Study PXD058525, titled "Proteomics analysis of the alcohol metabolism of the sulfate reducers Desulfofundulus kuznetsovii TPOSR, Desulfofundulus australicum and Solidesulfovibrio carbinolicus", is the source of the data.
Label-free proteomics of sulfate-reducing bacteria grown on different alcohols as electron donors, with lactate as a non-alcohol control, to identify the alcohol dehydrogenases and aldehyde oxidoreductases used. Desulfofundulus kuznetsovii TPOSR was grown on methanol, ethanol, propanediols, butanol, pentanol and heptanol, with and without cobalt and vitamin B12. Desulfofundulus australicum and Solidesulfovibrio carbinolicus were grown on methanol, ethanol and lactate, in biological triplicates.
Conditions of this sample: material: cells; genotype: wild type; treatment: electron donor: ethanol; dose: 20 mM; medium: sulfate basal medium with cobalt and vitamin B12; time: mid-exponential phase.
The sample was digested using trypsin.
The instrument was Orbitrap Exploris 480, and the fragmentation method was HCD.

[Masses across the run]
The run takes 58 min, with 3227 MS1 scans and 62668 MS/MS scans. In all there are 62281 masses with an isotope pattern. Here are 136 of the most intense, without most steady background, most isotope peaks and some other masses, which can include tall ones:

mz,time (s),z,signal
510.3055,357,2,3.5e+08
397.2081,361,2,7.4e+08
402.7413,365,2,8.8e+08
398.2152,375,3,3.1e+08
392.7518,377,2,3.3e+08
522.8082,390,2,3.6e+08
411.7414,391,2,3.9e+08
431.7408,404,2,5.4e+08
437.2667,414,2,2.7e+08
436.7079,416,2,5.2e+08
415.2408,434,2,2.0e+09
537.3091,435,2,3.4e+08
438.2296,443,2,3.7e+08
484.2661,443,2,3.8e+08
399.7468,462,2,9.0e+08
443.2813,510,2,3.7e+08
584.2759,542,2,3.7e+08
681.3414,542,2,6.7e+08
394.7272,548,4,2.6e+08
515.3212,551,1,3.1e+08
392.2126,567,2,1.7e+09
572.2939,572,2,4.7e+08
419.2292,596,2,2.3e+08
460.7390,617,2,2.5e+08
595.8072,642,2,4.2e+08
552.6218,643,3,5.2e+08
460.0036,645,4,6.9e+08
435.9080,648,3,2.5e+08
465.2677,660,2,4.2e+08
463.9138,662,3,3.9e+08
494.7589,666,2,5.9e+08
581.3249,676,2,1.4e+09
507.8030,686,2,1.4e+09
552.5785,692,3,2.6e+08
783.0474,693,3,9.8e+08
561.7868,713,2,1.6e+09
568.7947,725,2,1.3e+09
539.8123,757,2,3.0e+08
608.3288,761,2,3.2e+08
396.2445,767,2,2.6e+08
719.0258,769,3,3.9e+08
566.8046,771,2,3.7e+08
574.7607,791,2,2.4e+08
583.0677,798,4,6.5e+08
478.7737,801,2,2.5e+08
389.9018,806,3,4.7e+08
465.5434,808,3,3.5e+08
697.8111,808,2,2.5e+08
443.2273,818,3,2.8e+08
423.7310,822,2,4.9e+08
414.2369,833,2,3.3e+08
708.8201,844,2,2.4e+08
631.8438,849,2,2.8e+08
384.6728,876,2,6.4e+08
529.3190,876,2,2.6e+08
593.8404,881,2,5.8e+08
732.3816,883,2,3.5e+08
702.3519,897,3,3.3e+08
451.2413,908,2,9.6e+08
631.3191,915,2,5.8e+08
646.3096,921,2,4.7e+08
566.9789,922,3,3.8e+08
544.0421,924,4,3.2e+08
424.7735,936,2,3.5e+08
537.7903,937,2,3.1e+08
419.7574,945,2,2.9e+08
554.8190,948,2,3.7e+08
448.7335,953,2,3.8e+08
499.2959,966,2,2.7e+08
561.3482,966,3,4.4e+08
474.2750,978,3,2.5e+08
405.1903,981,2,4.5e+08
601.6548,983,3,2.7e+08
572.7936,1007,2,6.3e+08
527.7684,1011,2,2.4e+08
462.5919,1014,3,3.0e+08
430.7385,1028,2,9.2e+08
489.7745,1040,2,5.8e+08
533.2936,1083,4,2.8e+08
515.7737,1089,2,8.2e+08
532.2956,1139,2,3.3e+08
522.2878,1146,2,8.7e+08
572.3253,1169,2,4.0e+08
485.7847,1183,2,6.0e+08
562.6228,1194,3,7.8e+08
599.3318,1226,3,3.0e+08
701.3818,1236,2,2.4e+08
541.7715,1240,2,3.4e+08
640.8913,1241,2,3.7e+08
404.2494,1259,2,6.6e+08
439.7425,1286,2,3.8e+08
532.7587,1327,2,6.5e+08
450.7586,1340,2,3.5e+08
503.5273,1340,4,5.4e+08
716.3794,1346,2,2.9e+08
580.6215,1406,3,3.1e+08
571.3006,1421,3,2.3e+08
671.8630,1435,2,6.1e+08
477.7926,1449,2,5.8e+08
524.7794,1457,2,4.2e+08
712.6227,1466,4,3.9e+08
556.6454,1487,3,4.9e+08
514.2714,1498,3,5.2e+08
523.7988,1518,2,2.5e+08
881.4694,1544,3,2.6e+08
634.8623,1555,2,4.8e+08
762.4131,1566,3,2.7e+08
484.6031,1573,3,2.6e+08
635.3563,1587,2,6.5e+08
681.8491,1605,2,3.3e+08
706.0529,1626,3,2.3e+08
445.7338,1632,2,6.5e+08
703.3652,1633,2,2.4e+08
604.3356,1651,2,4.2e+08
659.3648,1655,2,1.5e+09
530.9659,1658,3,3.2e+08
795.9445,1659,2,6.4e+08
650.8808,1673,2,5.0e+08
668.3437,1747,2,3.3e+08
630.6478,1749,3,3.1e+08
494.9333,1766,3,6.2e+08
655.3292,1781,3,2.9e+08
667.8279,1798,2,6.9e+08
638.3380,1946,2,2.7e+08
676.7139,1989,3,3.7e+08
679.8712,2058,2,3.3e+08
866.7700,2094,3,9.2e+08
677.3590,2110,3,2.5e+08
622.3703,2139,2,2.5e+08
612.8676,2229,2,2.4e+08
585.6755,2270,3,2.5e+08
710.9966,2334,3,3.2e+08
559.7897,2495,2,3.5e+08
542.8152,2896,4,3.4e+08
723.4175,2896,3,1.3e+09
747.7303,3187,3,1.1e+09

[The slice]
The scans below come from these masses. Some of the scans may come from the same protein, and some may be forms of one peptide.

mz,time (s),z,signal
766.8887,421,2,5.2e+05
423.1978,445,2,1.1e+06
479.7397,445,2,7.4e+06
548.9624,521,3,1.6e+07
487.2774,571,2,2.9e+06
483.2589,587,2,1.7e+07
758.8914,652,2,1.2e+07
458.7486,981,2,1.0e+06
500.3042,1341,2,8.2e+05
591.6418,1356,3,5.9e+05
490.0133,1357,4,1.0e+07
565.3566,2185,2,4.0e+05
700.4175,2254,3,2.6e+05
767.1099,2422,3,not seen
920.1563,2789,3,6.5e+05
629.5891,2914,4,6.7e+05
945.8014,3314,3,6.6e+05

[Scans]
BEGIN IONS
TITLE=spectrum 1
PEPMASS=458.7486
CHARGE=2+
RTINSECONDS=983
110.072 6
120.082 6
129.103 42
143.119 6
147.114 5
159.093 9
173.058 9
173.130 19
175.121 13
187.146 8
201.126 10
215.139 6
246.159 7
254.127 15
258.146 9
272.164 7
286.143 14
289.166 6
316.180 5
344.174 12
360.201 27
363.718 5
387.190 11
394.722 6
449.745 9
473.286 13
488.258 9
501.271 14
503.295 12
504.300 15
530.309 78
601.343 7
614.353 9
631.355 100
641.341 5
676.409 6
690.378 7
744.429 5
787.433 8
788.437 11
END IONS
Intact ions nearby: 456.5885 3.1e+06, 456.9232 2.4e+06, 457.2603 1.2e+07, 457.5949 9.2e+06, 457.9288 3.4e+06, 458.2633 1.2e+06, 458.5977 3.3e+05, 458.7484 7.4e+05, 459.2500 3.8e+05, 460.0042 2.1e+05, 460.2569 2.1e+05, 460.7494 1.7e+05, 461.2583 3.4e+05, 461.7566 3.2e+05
Best match: DGLTGIANR
Match confidence: high
Other candidates: none in contention
Protein: diguanylate cyclase (C3Y92_06670, A0A4P6HKB4, Solidesulfovibrio carbinolicus)
Peaks accounted for: y1 = 175.121 | y2 = 289.166 | y3 = 360.201 | y4 = 473.286 | y5 = 530.309 | y6 = 631.355 | y6 2+ = 316.180 | y7 = 744.429 | b2 = 173.058 | b3 = 286.143 | b4 = 387.190 | y7-H2O 2+ = 363.718 | a3 = 258.146 | precursor-H2O 2+ = 449.745 | internal LT-CO = 187.146 | internal LT = 215.139 | internal GLT = 272.164

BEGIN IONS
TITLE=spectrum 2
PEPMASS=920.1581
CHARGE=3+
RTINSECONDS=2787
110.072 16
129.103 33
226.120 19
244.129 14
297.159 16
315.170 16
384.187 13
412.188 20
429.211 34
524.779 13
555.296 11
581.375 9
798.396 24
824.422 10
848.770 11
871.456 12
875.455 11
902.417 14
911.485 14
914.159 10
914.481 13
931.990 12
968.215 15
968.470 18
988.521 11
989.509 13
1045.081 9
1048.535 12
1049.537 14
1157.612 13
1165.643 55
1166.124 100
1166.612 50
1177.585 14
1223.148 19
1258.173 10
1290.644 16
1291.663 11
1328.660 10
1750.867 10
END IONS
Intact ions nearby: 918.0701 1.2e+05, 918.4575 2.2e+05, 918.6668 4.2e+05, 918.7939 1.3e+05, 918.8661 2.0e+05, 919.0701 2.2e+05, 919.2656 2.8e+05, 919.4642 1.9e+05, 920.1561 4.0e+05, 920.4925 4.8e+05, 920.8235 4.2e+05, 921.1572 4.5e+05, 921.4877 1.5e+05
Best match: DKANPGSLILSGAMLLEHIGWHEAAK
Match confidence: high
Other candidates: none in contention
Protein: isocitrate dehydrogenase (NADP(+)) (C3Y92_12950, A0A4P6HM41, Solidesulfovibrio carbinolicus)
Peaks accounted for: y5 = 555.296 | y7 = 798.396 | y8 = 911.485 | y9 = 1048.535 | y9 2+ = 524.779 | y10 = 1177.585 | y11 = 1290.644 | y16 2+ = 875.455 | y17 2+ = 931.990 | y18 2+ = 988.521 | y19 2+ = 1045.081 | y22 2+ = 1165.643 | y24 2+ = 1258.173 | b2 = 244.129 | b3 = 315.170 | b4 = 429.211 | y1-H2O = 129.103 | b2-H2O = 226.120 | b3-H2O = 297.159 | b4-NH3 = 412.188 | precursor-H2O 3+ = 914.159 | precursor-NH3 3+ = 914.481 | internal PGSLIL = 581.375 | immonium H = 110.072 | y9 13C = 1049.537

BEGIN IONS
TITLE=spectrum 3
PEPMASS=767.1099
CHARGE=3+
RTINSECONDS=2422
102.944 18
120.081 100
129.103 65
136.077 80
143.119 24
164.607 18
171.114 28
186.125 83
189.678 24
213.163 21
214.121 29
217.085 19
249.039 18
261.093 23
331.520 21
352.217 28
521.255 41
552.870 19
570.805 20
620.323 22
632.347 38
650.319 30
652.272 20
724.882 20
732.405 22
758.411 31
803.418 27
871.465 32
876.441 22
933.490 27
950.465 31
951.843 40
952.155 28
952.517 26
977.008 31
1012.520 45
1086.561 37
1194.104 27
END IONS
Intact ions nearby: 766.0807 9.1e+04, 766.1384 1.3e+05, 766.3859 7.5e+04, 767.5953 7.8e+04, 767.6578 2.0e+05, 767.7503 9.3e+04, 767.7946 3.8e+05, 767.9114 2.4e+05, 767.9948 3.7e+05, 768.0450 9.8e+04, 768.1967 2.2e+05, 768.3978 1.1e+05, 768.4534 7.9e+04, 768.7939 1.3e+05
Best match: no peptide assigned

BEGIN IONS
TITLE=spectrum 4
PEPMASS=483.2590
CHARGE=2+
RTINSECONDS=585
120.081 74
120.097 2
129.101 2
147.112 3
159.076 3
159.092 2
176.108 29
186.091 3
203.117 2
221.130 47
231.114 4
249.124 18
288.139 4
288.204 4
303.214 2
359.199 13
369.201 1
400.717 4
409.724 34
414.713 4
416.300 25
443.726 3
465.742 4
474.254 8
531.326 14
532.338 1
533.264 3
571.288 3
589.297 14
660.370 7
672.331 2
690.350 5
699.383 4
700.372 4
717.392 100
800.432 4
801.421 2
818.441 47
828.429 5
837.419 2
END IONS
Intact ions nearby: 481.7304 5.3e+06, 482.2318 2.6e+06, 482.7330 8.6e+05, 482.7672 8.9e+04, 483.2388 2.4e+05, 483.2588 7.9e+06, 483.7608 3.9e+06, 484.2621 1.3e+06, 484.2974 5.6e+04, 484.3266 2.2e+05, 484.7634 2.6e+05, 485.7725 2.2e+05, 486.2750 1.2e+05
Best match: FTGEDLRK
Match confidence: high
Other candidates: none in contention
Protein: HyaD/HybD family hydrogenase maturation endopeptidase (hybD, A0A4P6HLZ9, Solidesulfovibrio carbinolicus)
Peaks accounted for: y1 = 147.112 | y2 = 303.214 | y3 = 416.300 | y4 = 531.326 | y5 = 660.370 | y6 = 717.392 | y6 2+ = 359.199 | y7 = 818.441 | y7 2+ = 409.724 | b2 = 249.124 | y1-H2O = 129.101 | y6-H2O = 699.383 | y6-NH3 = 700.372 | y7-H2O = 800.432 | y7-NH3 = 801.421 | y7-H2O 2+ = 400.717 | b2-H2O = 231.114 | b3-H2O = 288.139 | a2 = 221.130 | precursor-H2O 2+ = 474.254 | internal TG = 159.076 | immonium F = 120.081

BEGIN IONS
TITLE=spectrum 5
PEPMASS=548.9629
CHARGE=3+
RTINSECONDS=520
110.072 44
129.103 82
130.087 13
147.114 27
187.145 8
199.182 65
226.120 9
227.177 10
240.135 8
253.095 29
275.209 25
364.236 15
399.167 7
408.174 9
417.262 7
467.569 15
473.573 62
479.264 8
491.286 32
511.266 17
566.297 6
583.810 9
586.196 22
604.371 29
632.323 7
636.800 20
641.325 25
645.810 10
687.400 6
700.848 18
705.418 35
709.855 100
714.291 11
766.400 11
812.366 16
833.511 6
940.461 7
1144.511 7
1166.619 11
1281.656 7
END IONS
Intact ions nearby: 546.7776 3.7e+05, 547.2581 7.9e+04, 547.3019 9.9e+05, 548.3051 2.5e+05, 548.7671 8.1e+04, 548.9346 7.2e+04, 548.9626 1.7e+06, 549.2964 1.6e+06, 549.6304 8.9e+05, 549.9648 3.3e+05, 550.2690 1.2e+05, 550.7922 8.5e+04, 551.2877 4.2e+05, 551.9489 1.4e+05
Best match: LIHDSMDKTISEKK
Match confidence: high
Other candidates: none in contention
Protein: isocitrate dehydrogenase (NADP(+)) (C3Y92_12950, A0A4P6HM41, Solidesulfovibrio carbinolicus)
Peaks accounted for: y1 = 147.114 | y2 = 275.209 | y4 = 491.286 | y5 = 604.371 | y6 = 705.418 | y7 = 833.511 | y7 2+ = 417.262 | y10 = 1166.619 | y10 2+ = 583.810 | y11 2+ = 641.325 | y12 2+ = 709.855 | y12 3+ = 473.573 | y13 2+ = 766.400 | y13 3+ = 511.266 | b2 = 227.177 | b3 = 364.236 | b4 = 479.264 | b4 2+ = 240.135 | b5 = 566.297 | b7 = 812.366 | b8 = 940.461 | y1-H2O = 129.103 | y1-NH3 = 130.087 | y11-H2O 2+ = 632.323 | y12-H2O 2+ = 700.848 | a2 = 199.182 | internal HD = 253.095 | immonium H = 110.072

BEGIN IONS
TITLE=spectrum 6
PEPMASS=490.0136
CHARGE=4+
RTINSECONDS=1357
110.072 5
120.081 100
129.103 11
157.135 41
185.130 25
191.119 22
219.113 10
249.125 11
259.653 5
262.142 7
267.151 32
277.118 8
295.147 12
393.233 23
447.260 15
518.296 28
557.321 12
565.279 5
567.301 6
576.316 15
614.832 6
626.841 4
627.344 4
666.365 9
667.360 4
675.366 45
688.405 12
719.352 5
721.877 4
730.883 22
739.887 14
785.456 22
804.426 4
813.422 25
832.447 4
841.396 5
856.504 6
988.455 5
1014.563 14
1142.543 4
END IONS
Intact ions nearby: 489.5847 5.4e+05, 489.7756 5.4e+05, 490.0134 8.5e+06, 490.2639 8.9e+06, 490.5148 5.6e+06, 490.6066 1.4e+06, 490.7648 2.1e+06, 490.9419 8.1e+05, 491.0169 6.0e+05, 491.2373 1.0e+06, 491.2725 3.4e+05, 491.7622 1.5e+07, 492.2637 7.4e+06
Best match: LAFFEPTHGTAPGIAGKDK
Match confidence: high
Other candidates: none in contention
Protein: isocitrate dehydrogenase (NADP(+)) (C3Y92_12950, A0A4P6HM41, Solidesulfovibrio carbinolicus)
Peaks accounted for: y2 = 262.142 | y4 = 447.260 | y5 = 518.296 | y5 2+ = 259.653 | y7 = 688.405 | y8 = 785.456 | y8 2+ = 393.233 | y11 = 1014.563 | y12 2+ = 576.316 | y13 2+ = 626.841 | y14 2+ = 675.366 | y15 2+ = 739.887 | y16 2+ = 813.422 | b2 = 185.130 | y1-H2O = 129.103 | y14-H2O 2+ = 666.365 | y15-H2O 2+ = 730.883 | y16-H2O 2+ = 804.426 | a2 = 157.135 | internal AF-CO = 191.119 | internal AF = 219.113 | internal FE-CO = 249.125 | internal FF-CO = 267.151 | internal FE = 277.118 | internal FF = 295.147 | internal PTHGTA = 565.279 | immonium H = 110.072 | immonium F = 120.081 | y13 2+ 13C = 627.344

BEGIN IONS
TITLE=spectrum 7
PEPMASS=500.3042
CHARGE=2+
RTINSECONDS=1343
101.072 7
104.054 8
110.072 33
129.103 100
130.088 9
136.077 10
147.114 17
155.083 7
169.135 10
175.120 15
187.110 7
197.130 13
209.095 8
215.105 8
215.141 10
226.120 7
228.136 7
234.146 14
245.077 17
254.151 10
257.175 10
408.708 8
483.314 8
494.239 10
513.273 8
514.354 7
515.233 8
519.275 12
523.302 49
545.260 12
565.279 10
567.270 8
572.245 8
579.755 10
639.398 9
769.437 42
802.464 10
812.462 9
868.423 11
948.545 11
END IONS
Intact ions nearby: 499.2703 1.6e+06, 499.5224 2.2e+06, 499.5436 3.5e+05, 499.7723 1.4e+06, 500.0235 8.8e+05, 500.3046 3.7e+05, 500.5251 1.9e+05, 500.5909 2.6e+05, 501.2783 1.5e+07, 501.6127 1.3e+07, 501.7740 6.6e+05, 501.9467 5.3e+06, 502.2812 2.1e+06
Best match: NRVLGTQLV
Match confidence: very low
Other candidates: VPLVAGSEVK via the M+1 peak (very low)
Protein: diguanylate cyclase (C3Y92_06670, A0A4P6HKB4, Solidesulfovibrio carbinolicus), if the peptide is right
Peaks accounted for (best match): b7 = 769.437 | b5-NH3 = 523.302 | immonium Q = 101.072

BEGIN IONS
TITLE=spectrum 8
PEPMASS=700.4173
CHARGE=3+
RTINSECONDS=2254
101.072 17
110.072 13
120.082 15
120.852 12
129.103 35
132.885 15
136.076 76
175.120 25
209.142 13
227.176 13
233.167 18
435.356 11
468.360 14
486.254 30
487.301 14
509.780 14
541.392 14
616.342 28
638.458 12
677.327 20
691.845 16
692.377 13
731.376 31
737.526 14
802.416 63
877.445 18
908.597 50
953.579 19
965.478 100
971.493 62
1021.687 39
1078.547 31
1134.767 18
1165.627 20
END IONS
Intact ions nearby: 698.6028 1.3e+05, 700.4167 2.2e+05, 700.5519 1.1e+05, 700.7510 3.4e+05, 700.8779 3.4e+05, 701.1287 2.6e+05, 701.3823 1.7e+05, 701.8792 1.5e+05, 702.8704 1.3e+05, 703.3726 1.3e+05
Best match: KILILGVGNILYADEGVGVR
Match confidence: high
Other candidates: none in contention
Protein: HyaD/HybD family hydrogenase maturation endopeptidase (hybD, A0A4P6HLZ9, Solidesulfovibrio carbinolicus)
Peaks accounted for: y1 = 175.120 | y5 = 487.301 | y6 = 616.342 | y7 = 731.376 | y8 = 802.416 | y9 = 965.478 | y10 = 1078.547 | b4 = 468.360 | b6 = 638.458 | b7 = 737.526 | b9 = 908.597 | b10 = 1021.687 | b11 = 1134.767 | internal IL = 227.176 | immonium Y = 136.076

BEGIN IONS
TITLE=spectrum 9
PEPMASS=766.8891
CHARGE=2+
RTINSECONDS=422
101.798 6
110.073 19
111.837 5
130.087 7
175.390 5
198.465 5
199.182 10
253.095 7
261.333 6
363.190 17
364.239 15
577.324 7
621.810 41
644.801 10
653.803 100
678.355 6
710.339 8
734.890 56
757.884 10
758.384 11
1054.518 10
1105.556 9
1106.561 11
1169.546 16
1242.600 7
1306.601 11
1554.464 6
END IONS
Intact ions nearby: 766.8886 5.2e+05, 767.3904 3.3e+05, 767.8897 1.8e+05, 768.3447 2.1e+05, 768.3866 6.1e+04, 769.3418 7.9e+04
Against scan 5, the neutral mass is about 112.10 Da lighter. Recurring here: scan 5's b3. Shifted by that mass, divided by the ion's charge: scan 5's y10 to 1054.518 (y9 here), y12 2+ to 653.803 (y11 2+ here), y13 2+ to 710.339 (y12 2+ here).
Best match: LIHDSM[+15.9949]DKTISEK
Match confidence: high
Other candidates: none in contention
Protein: isocitrate dehydrogenase (NADP(+)) (C3Y92_12950, A0A4P6HM41, Solidesulfovibrio carbinolicus)
Peaks accounted for: y3 = 363.190 | y5 = 577.324 | y9 = 1054.518 | y10 = 1169.546 | y11 = 1306.601 | y11 2+ = 653.803 | y12 2+ = 710.339 | b3 = 364.239 | y1-NH3 = 130.087 | y11-CH4SO = 1242.600 | y11-CH4SO 2+ = 621.810 | y11-H2O 2+ = 644.801 | a2 = 199.182 | precursor-CH4SO 2+ = 734.890 | precursor-H2O 2+ = 757.884 | precursor-NH3 2+ = 758.384 | internal HD = 253.095 | immonium H = 110.073

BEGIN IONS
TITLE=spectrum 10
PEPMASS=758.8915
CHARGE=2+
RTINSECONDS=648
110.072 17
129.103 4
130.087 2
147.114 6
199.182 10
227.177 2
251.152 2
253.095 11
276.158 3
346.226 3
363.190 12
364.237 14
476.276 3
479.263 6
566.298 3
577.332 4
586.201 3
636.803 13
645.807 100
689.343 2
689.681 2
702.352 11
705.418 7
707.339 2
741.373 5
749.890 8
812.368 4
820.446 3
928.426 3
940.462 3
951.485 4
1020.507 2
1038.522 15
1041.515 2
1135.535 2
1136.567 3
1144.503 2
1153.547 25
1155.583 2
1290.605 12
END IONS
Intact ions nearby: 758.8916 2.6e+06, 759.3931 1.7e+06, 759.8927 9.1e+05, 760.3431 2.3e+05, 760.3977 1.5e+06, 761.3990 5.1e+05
Relative to scan 9, this peptide measures about 16.00 Da lighter. Recurring here: that scan's b3 and y3. Moved by the same mass, divided by the ion's charge: scan 9's y9 to 1038.522, y10 to 1153.547, y11 to 1290.605, y11 2+ to 645.807, y12 2+ to 702.352.
Best match: LIHDSMDKTISEK
Match confidence: high
Other candidates: none in contention
Protein: isocitrate dehydrogenase (NADP(+)) (C3Y92_12950, A0A4P6HM41, Solidesulfovibrio carbinolicus)
Peaks accounted for: y1 = 147.114 | y2 = 276.158 | y3 = 363.190 | y4 = 476.276 | y6 = 705.418 | y7 = 820.446 | y8 = 951.485 | y9 = 1038.522 | y10 = 1153.547 | y11 = 1290.605 | y11 2+ = 645.807 | y12 2+ = 702.352 | b2 = 227.177 | b3 = 364.237 | b4 = 479.263 | b5 = 566.298 | b7 = 812.368 | b8 = 940.462 | b9 = 1041.515 | y1-H2O = 129.103 | y1-NH3 = 130.087 | y9-H2O = 1020.507 | y10-H2O = 1135.535 | y11-H2O 2+ = 636.803 | b3-H2O = 346.226 | a2 = 199.182 | precursor-H2O 2+ = 749.890 | internal IH = 251.152 | internal HD = 253.095 | immonium H = 110.072

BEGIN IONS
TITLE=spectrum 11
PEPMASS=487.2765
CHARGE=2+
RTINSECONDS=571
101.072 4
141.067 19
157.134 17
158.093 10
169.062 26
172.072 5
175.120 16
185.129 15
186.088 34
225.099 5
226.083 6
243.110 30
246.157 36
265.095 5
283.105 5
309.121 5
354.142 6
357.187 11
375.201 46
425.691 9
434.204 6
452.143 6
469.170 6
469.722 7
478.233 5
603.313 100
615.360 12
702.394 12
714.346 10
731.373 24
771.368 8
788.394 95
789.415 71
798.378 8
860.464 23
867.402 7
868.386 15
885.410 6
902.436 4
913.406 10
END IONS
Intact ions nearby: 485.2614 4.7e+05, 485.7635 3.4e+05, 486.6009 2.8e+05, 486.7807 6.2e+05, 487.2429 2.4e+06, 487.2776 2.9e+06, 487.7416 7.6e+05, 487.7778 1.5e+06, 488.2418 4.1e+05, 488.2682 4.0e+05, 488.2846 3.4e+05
Best match: IASSGAQALR
Match confidence: fairly high
Other candidates: none in contention
Protein: diguanylate cyclase (C3Y92_06670, A0A4P6HKB4, Solidesulfovibrio carbinolicus)
Peaks accounted for: y1 = 175.120 | y6 = 615.360 | y7 = 702.394 | y9 = 860.464 | b2 = 185.129 | y1-NH3 = 158.093 | a2 = 157.134 | immonium Q = 101.072

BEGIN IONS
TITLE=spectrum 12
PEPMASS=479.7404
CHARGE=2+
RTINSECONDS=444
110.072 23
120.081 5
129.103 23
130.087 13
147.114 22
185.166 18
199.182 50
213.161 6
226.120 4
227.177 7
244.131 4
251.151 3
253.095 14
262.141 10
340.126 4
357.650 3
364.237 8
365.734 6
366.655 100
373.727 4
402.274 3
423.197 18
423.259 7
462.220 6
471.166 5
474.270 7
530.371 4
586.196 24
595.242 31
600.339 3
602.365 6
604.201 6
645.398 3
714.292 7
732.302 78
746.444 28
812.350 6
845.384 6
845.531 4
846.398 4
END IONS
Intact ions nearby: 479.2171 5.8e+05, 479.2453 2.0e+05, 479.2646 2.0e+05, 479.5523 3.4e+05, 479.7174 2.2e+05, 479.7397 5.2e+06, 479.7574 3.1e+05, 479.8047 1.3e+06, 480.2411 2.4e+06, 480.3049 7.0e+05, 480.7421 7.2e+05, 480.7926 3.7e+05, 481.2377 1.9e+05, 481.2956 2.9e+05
Against scan 10, the neutral mass is about 558.30 Da lighter. The peaks in common include that scan's b2, b3 and y1. Moved by the same mass, divided by the ion's charge: that scan's y7 to 262.141 (y2 here), y10 to 595.242 (y5 here), y11 to 732.302 (y6 here), y11 2+ to 366.655 (y6 2+ here), y12 2+ to 423.197 (y7 2+ here).
Best match: LIHDSMDK
Match confidence: high
Other candidates: none in contention
Protein: isocitrate dehydrogenase (NADP(+)) (C3Y92_12950, A0A4P6HM41, Solidesulfovibrio carbinolicus)
Peaks accounted for: y1 = 147.114 | y2 = 262.141 | y5 = 595.242 | y6 = 732.302 | y6 2+ = 366.655 | y7 = 845.384 | y7 2+ = 423.197 | b2 = 227.177 | b3 = 364.237 | y1-H2O = 129.103 | y1-NH3 = 130.087 | y2-H2O = 244.131 | y6-H2O = 714.292 | y6-H2O 2+ = 357.650 | a2 = 199.182 | internal IH = 251.151 | internal HD = 253.095 | internal HDS = 340.126 | internal HDSM = 471.166 | immonium H = 110.072

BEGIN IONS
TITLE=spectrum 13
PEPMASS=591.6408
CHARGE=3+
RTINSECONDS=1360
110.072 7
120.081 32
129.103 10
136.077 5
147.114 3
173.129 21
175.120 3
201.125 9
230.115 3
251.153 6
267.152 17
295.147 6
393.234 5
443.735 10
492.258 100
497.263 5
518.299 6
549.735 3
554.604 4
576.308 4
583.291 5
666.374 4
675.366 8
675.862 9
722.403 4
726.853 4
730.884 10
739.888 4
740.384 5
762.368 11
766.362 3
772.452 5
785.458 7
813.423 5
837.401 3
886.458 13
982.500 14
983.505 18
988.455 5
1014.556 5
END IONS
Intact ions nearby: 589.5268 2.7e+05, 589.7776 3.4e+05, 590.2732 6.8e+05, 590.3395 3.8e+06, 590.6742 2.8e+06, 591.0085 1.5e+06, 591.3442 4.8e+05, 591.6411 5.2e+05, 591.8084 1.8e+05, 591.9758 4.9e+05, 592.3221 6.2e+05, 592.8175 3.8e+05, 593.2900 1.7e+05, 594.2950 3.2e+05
Against scan 6, the neutral mass is about 184.12 Da lighter. The two peak together, so the shorter may have broken off the longer in the ion source. Recurring here: scan 6's y5, y8, y8 2+, y11, y12 2+, y14 2+, y15 2+ and y16 2+.
Best match: FFEPTHGTAPGIAGKDK
Match confidence: high
Other candidates: none in contention
Protein: isocitrate dehydrogenase (NADP(+)) (C3Y92_12950, A0A4P6HM41, Solidesulfovibrio carbinolicus)
Peaks accounted for: y1 = 147.114 | y5 = 518.299 | y8 = 785.458 | y8 2+ = 393.234 | y11 = 1014.556 | y12 2+ = 576.308 | y14 2+ = 675.366 | y15 2+ = 739.888 | y16 2+ = 813.423 | b2 = 295.147 | b9 = 988.455 | y1-H2O = 129.103 | y15-H2O 2+ = 730.884 | a2 = 267.152 | internal GTA = 230.115 | immonium H = 110.072 | immonium F = 120.081 | y14 2+ 13C = 675.862 | y15 2+ 13C = 740.384

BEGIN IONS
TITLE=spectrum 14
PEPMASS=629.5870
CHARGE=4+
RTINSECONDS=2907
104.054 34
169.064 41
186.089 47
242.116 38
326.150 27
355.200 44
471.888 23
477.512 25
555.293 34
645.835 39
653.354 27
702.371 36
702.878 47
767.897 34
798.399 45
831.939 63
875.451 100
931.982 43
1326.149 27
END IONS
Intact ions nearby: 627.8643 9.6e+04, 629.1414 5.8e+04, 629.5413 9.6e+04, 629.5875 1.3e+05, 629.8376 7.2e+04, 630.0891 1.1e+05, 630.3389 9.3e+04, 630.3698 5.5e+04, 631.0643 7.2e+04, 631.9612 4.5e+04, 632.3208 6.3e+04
Relative to scan 2, this peptide measures about 243.13 Da lighter. Recurring here: scan 2's y5, y7, y16 2+ and y17 2+.
Best match: ANPGSLILSGAMLLEHIGWHEAAK
Match confidence: fairly high
Other candidates: none in contention
Protein: isocitrate dehydrogenase (NADP(+)) (C3Y92_12950, A0A4P6HM41, Solidesulfovibrio carbinolicus)
Peaks accounted for: y5 = 555.293 | y7 = 798.399 | y11 2+ = 645.835 | y12 2+ = 702.371 | y13 2+ = 767.897 | y15 2+ = 831.939 | y16 2+ = 875.451 | y17 2+ = 931.982 | b2 = 186.089 | b7 = 653.354 | b2-NH3 = 169.064 | internal PGS = 242.116 | internal PGSL = 355.200 | immonium M = 104.054 | y12 2+ 13C = 702.878

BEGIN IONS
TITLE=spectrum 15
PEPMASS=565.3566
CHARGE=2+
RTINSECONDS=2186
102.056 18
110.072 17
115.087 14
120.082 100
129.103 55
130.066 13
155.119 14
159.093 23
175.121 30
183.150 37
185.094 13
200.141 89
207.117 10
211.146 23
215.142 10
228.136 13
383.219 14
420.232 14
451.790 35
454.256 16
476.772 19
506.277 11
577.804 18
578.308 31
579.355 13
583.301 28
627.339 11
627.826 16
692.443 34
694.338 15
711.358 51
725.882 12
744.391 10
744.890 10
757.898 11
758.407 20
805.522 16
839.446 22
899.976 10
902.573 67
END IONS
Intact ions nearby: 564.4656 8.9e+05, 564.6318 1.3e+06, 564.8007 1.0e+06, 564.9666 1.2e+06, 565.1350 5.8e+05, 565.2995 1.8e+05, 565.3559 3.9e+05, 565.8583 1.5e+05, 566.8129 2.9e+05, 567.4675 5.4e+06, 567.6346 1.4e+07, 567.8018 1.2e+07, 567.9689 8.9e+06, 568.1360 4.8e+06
Best match: NIPIIFLTAK
Match confidence: fairly high
Other candidates: none in contention
Protein: diguanylate cyclase (C3Y92_06670, A0A4P6HKB4, Solidesulfovibrio carbinolicus)
Peaks accounted for: y5 = 579.355 | y6 = 692.443 | y7 = 805.522 | y8 = 902.573 | y8 2+ = 451.790 | b2 = 228.136 | y1-H2O = 129.103 | a2 = 200.141 | immonium F = 120.082

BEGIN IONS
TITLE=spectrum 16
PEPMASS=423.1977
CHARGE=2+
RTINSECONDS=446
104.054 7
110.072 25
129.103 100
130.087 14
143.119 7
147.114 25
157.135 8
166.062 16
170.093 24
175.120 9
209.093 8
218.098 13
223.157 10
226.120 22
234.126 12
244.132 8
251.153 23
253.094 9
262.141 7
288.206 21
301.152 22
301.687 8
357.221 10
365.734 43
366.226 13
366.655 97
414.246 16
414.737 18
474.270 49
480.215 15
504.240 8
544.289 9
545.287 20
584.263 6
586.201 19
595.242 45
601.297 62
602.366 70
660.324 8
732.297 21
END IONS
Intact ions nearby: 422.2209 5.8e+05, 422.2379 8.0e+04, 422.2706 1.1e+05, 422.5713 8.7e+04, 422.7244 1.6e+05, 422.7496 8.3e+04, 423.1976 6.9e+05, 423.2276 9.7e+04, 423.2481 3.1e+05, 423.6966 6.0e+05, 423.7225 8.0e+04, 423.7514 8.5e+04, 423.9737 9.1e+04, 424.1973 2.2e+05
Against scan 12, this peptide measures about 113.09 Da lighter. The two peak together, so the shorter may have broken off the longer in the ion source. Shared peaks include that scan's y1, y2, y5, y6 and y6 2+. Moved by the same mass: that scan's b3 to 251.153 (b2 here).
Best match: IHDSMDK
Match confidence: high
Other candidates: none in contention
Protein: isocitrate dehydrogenase (NADP(+)) (C3Y92_12950, A0A4P6HM41, Solidesulfovibrio carbinolicus)
Peaks accounted for: y1 = 147.114 | y2 = 262.141 | y4 = 480.215 | y5 = 595.242 | y6 = 732.297 | y6 2+ = 366.655 | b2 = 251.153 | y1-H2O = 129.103 | y1-NH3 = 130.087 | y2-H2O = 244.132 | a2 = 223.157 | immonium M = 104.054 | immonium H = 110.072

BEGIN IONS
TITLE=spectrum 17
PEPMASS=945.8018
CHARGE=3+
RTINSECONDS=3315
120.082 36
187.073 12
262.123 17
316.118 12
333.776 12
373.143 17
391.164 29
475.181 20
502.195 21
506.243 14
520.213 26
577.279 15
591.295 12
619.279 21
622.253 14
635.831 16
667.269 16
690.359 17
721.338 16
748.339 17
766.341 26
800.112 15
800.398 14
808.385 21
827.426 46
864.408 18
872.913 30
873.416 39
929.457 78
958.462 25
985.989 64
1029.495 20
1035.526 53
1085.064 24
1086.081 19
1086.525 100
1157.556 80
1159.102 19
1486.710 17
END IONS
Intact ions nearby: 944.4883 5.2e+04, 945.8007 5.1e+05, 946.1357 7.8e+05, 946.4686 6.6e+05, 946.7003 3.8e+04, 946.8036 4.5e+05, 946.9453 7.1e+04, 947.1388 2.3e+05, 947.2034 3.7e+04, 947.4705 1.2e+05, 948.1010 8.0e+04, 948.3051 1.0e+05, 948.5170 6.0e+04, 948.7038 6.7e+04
Best match: FGGEEFVVILEETDLAGAMHLAEAMR
Match confidence: high
Other candidates: none in contention
Protein: diguanylate cyclase (C3Y92_06670, A0A4P6HKB4, Solidesulfovibrio carbinolicus)
Peaks accounted for: y4 = 506.243 | y5 = 577.279 | y6 = 690.359 | y7 = 827.426 | y8 = 958.462 | y9 = 1029.495 | y10 = 1086.525 | y11 = 1157.556 | y12 2+ = 635.831 | y14 = 1486.710 | y15 2+ = 808.385 | y16 2+ = 872.913 | y17 2+ = 929.457 | y18 2+ = 985.989 | y19 2+ = 1035.526 | y20 2+ = 1085.064 | b3 = 262.123 | b4 = 391.164 | b5 = 520.213 | b6 = 667.269 | b7 = 766.341 | b5-H2O = 502.195 | b7-H2O = 748.339 | internal GE = 187.073 | internal GEE = 316.118 | immonium F = 120.082 | y16 2+ 13C = 873.416

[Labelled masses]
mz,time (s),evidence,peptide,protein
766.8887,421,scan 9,LIHDSM[+15.9949]DKTISEK,isocitrate dehydrogenase (NADP(+)) (A0A4P6HM41)
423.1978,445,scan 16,IHDSMDK,isocitrate dehydrogenase (NADP(+)) (A0A4P6HM41)
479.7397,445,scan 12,LIHDSMDK,isocitrate dehydrogenase (NADP(+)) (A0A4P6HM41)
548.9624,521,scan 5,LIHDSMDKTISEKK,isocitrate dehydrogenase (NADP(+)) (A0A4P6HM41)
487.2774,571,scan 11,IASSGAQALR,diguanylate cyclase (A0A4P6HKB4)
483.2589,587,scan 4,FTGEDLRK,hybD
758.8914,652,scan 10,LIHDSMDKTISEK,isocitrate dehydrogenase (NADP(+)) (A0A4P6HM41)
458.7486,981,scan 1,DGLTGIANR,diguanylate cyclase (A0A4P6HKB4)
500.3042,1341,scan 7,NRVLGTQLV (only a guess),"diguanylate cyclase (A0A4P6HKB4), if the peptide is right"
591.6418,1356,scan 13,FFEPTHGTAPGIAGKDK,isocitrate dehydrogenase (NADP(+)) (A0A4P6HM41)
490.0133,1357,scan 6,LAFFEPTHGTAPGIAGKDK,isocitrate dehydrogenase (NADP(+)) (A0A4P6HM41)
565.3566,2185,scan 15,NIPIIFLTAK,diguanylate cyclase (A0A4P6HKB4)
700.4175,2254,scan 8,KILILGVGNILYADEGVGVR,hybD
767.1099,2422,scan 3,unassigned,-
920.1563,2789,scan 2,DKANPGSLILSGAMLLEHIGWHEAAK,isocitrate dehydrogenase (NADP(+)) (A0A4P6HM41)
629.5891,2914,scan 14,ANPGSLILSGAMLLEHIGWHEAAK,isocitrate dehydrogenase (NADP(+)) (A0A4P6HM41)
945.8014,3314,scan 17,FGGEEFVVILEETDLAGAMHLAEAMR,diguanylate cyclase (A0A4P6HKB4)

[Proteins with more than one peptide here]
- Scans 1, 11, 15 and 17: 4 peptides of diguanylate cyclase (C3Y92_06670, A0A4P6HKB4, Solidesulfovibrio carbinolicus). These scans cover residues 35-44, 80-89, 140-148 and 216-241 of its 305 residues. Scan 7 may belong here too.
- Scans 2, 5, 6, 9, 10, 12, 13, 14 and 16: 8 peptides of isocitrate dehydrogenase (NADP(+)) (C3Y92_12950, A0A4P6HM41, Solidesulfovibrio carbinolicus). These scans cover residues 299-355 of its 383 residues.
- Scans 4 and 8: 2 peptides of HyaD/HybD family hydrogenase maturation endopeptidase (hybD, A0A4P6HLZ9, Solidesulfovibrio carbinolicus). These scans cover residues 7-26 and 81-88 of its 164 residues.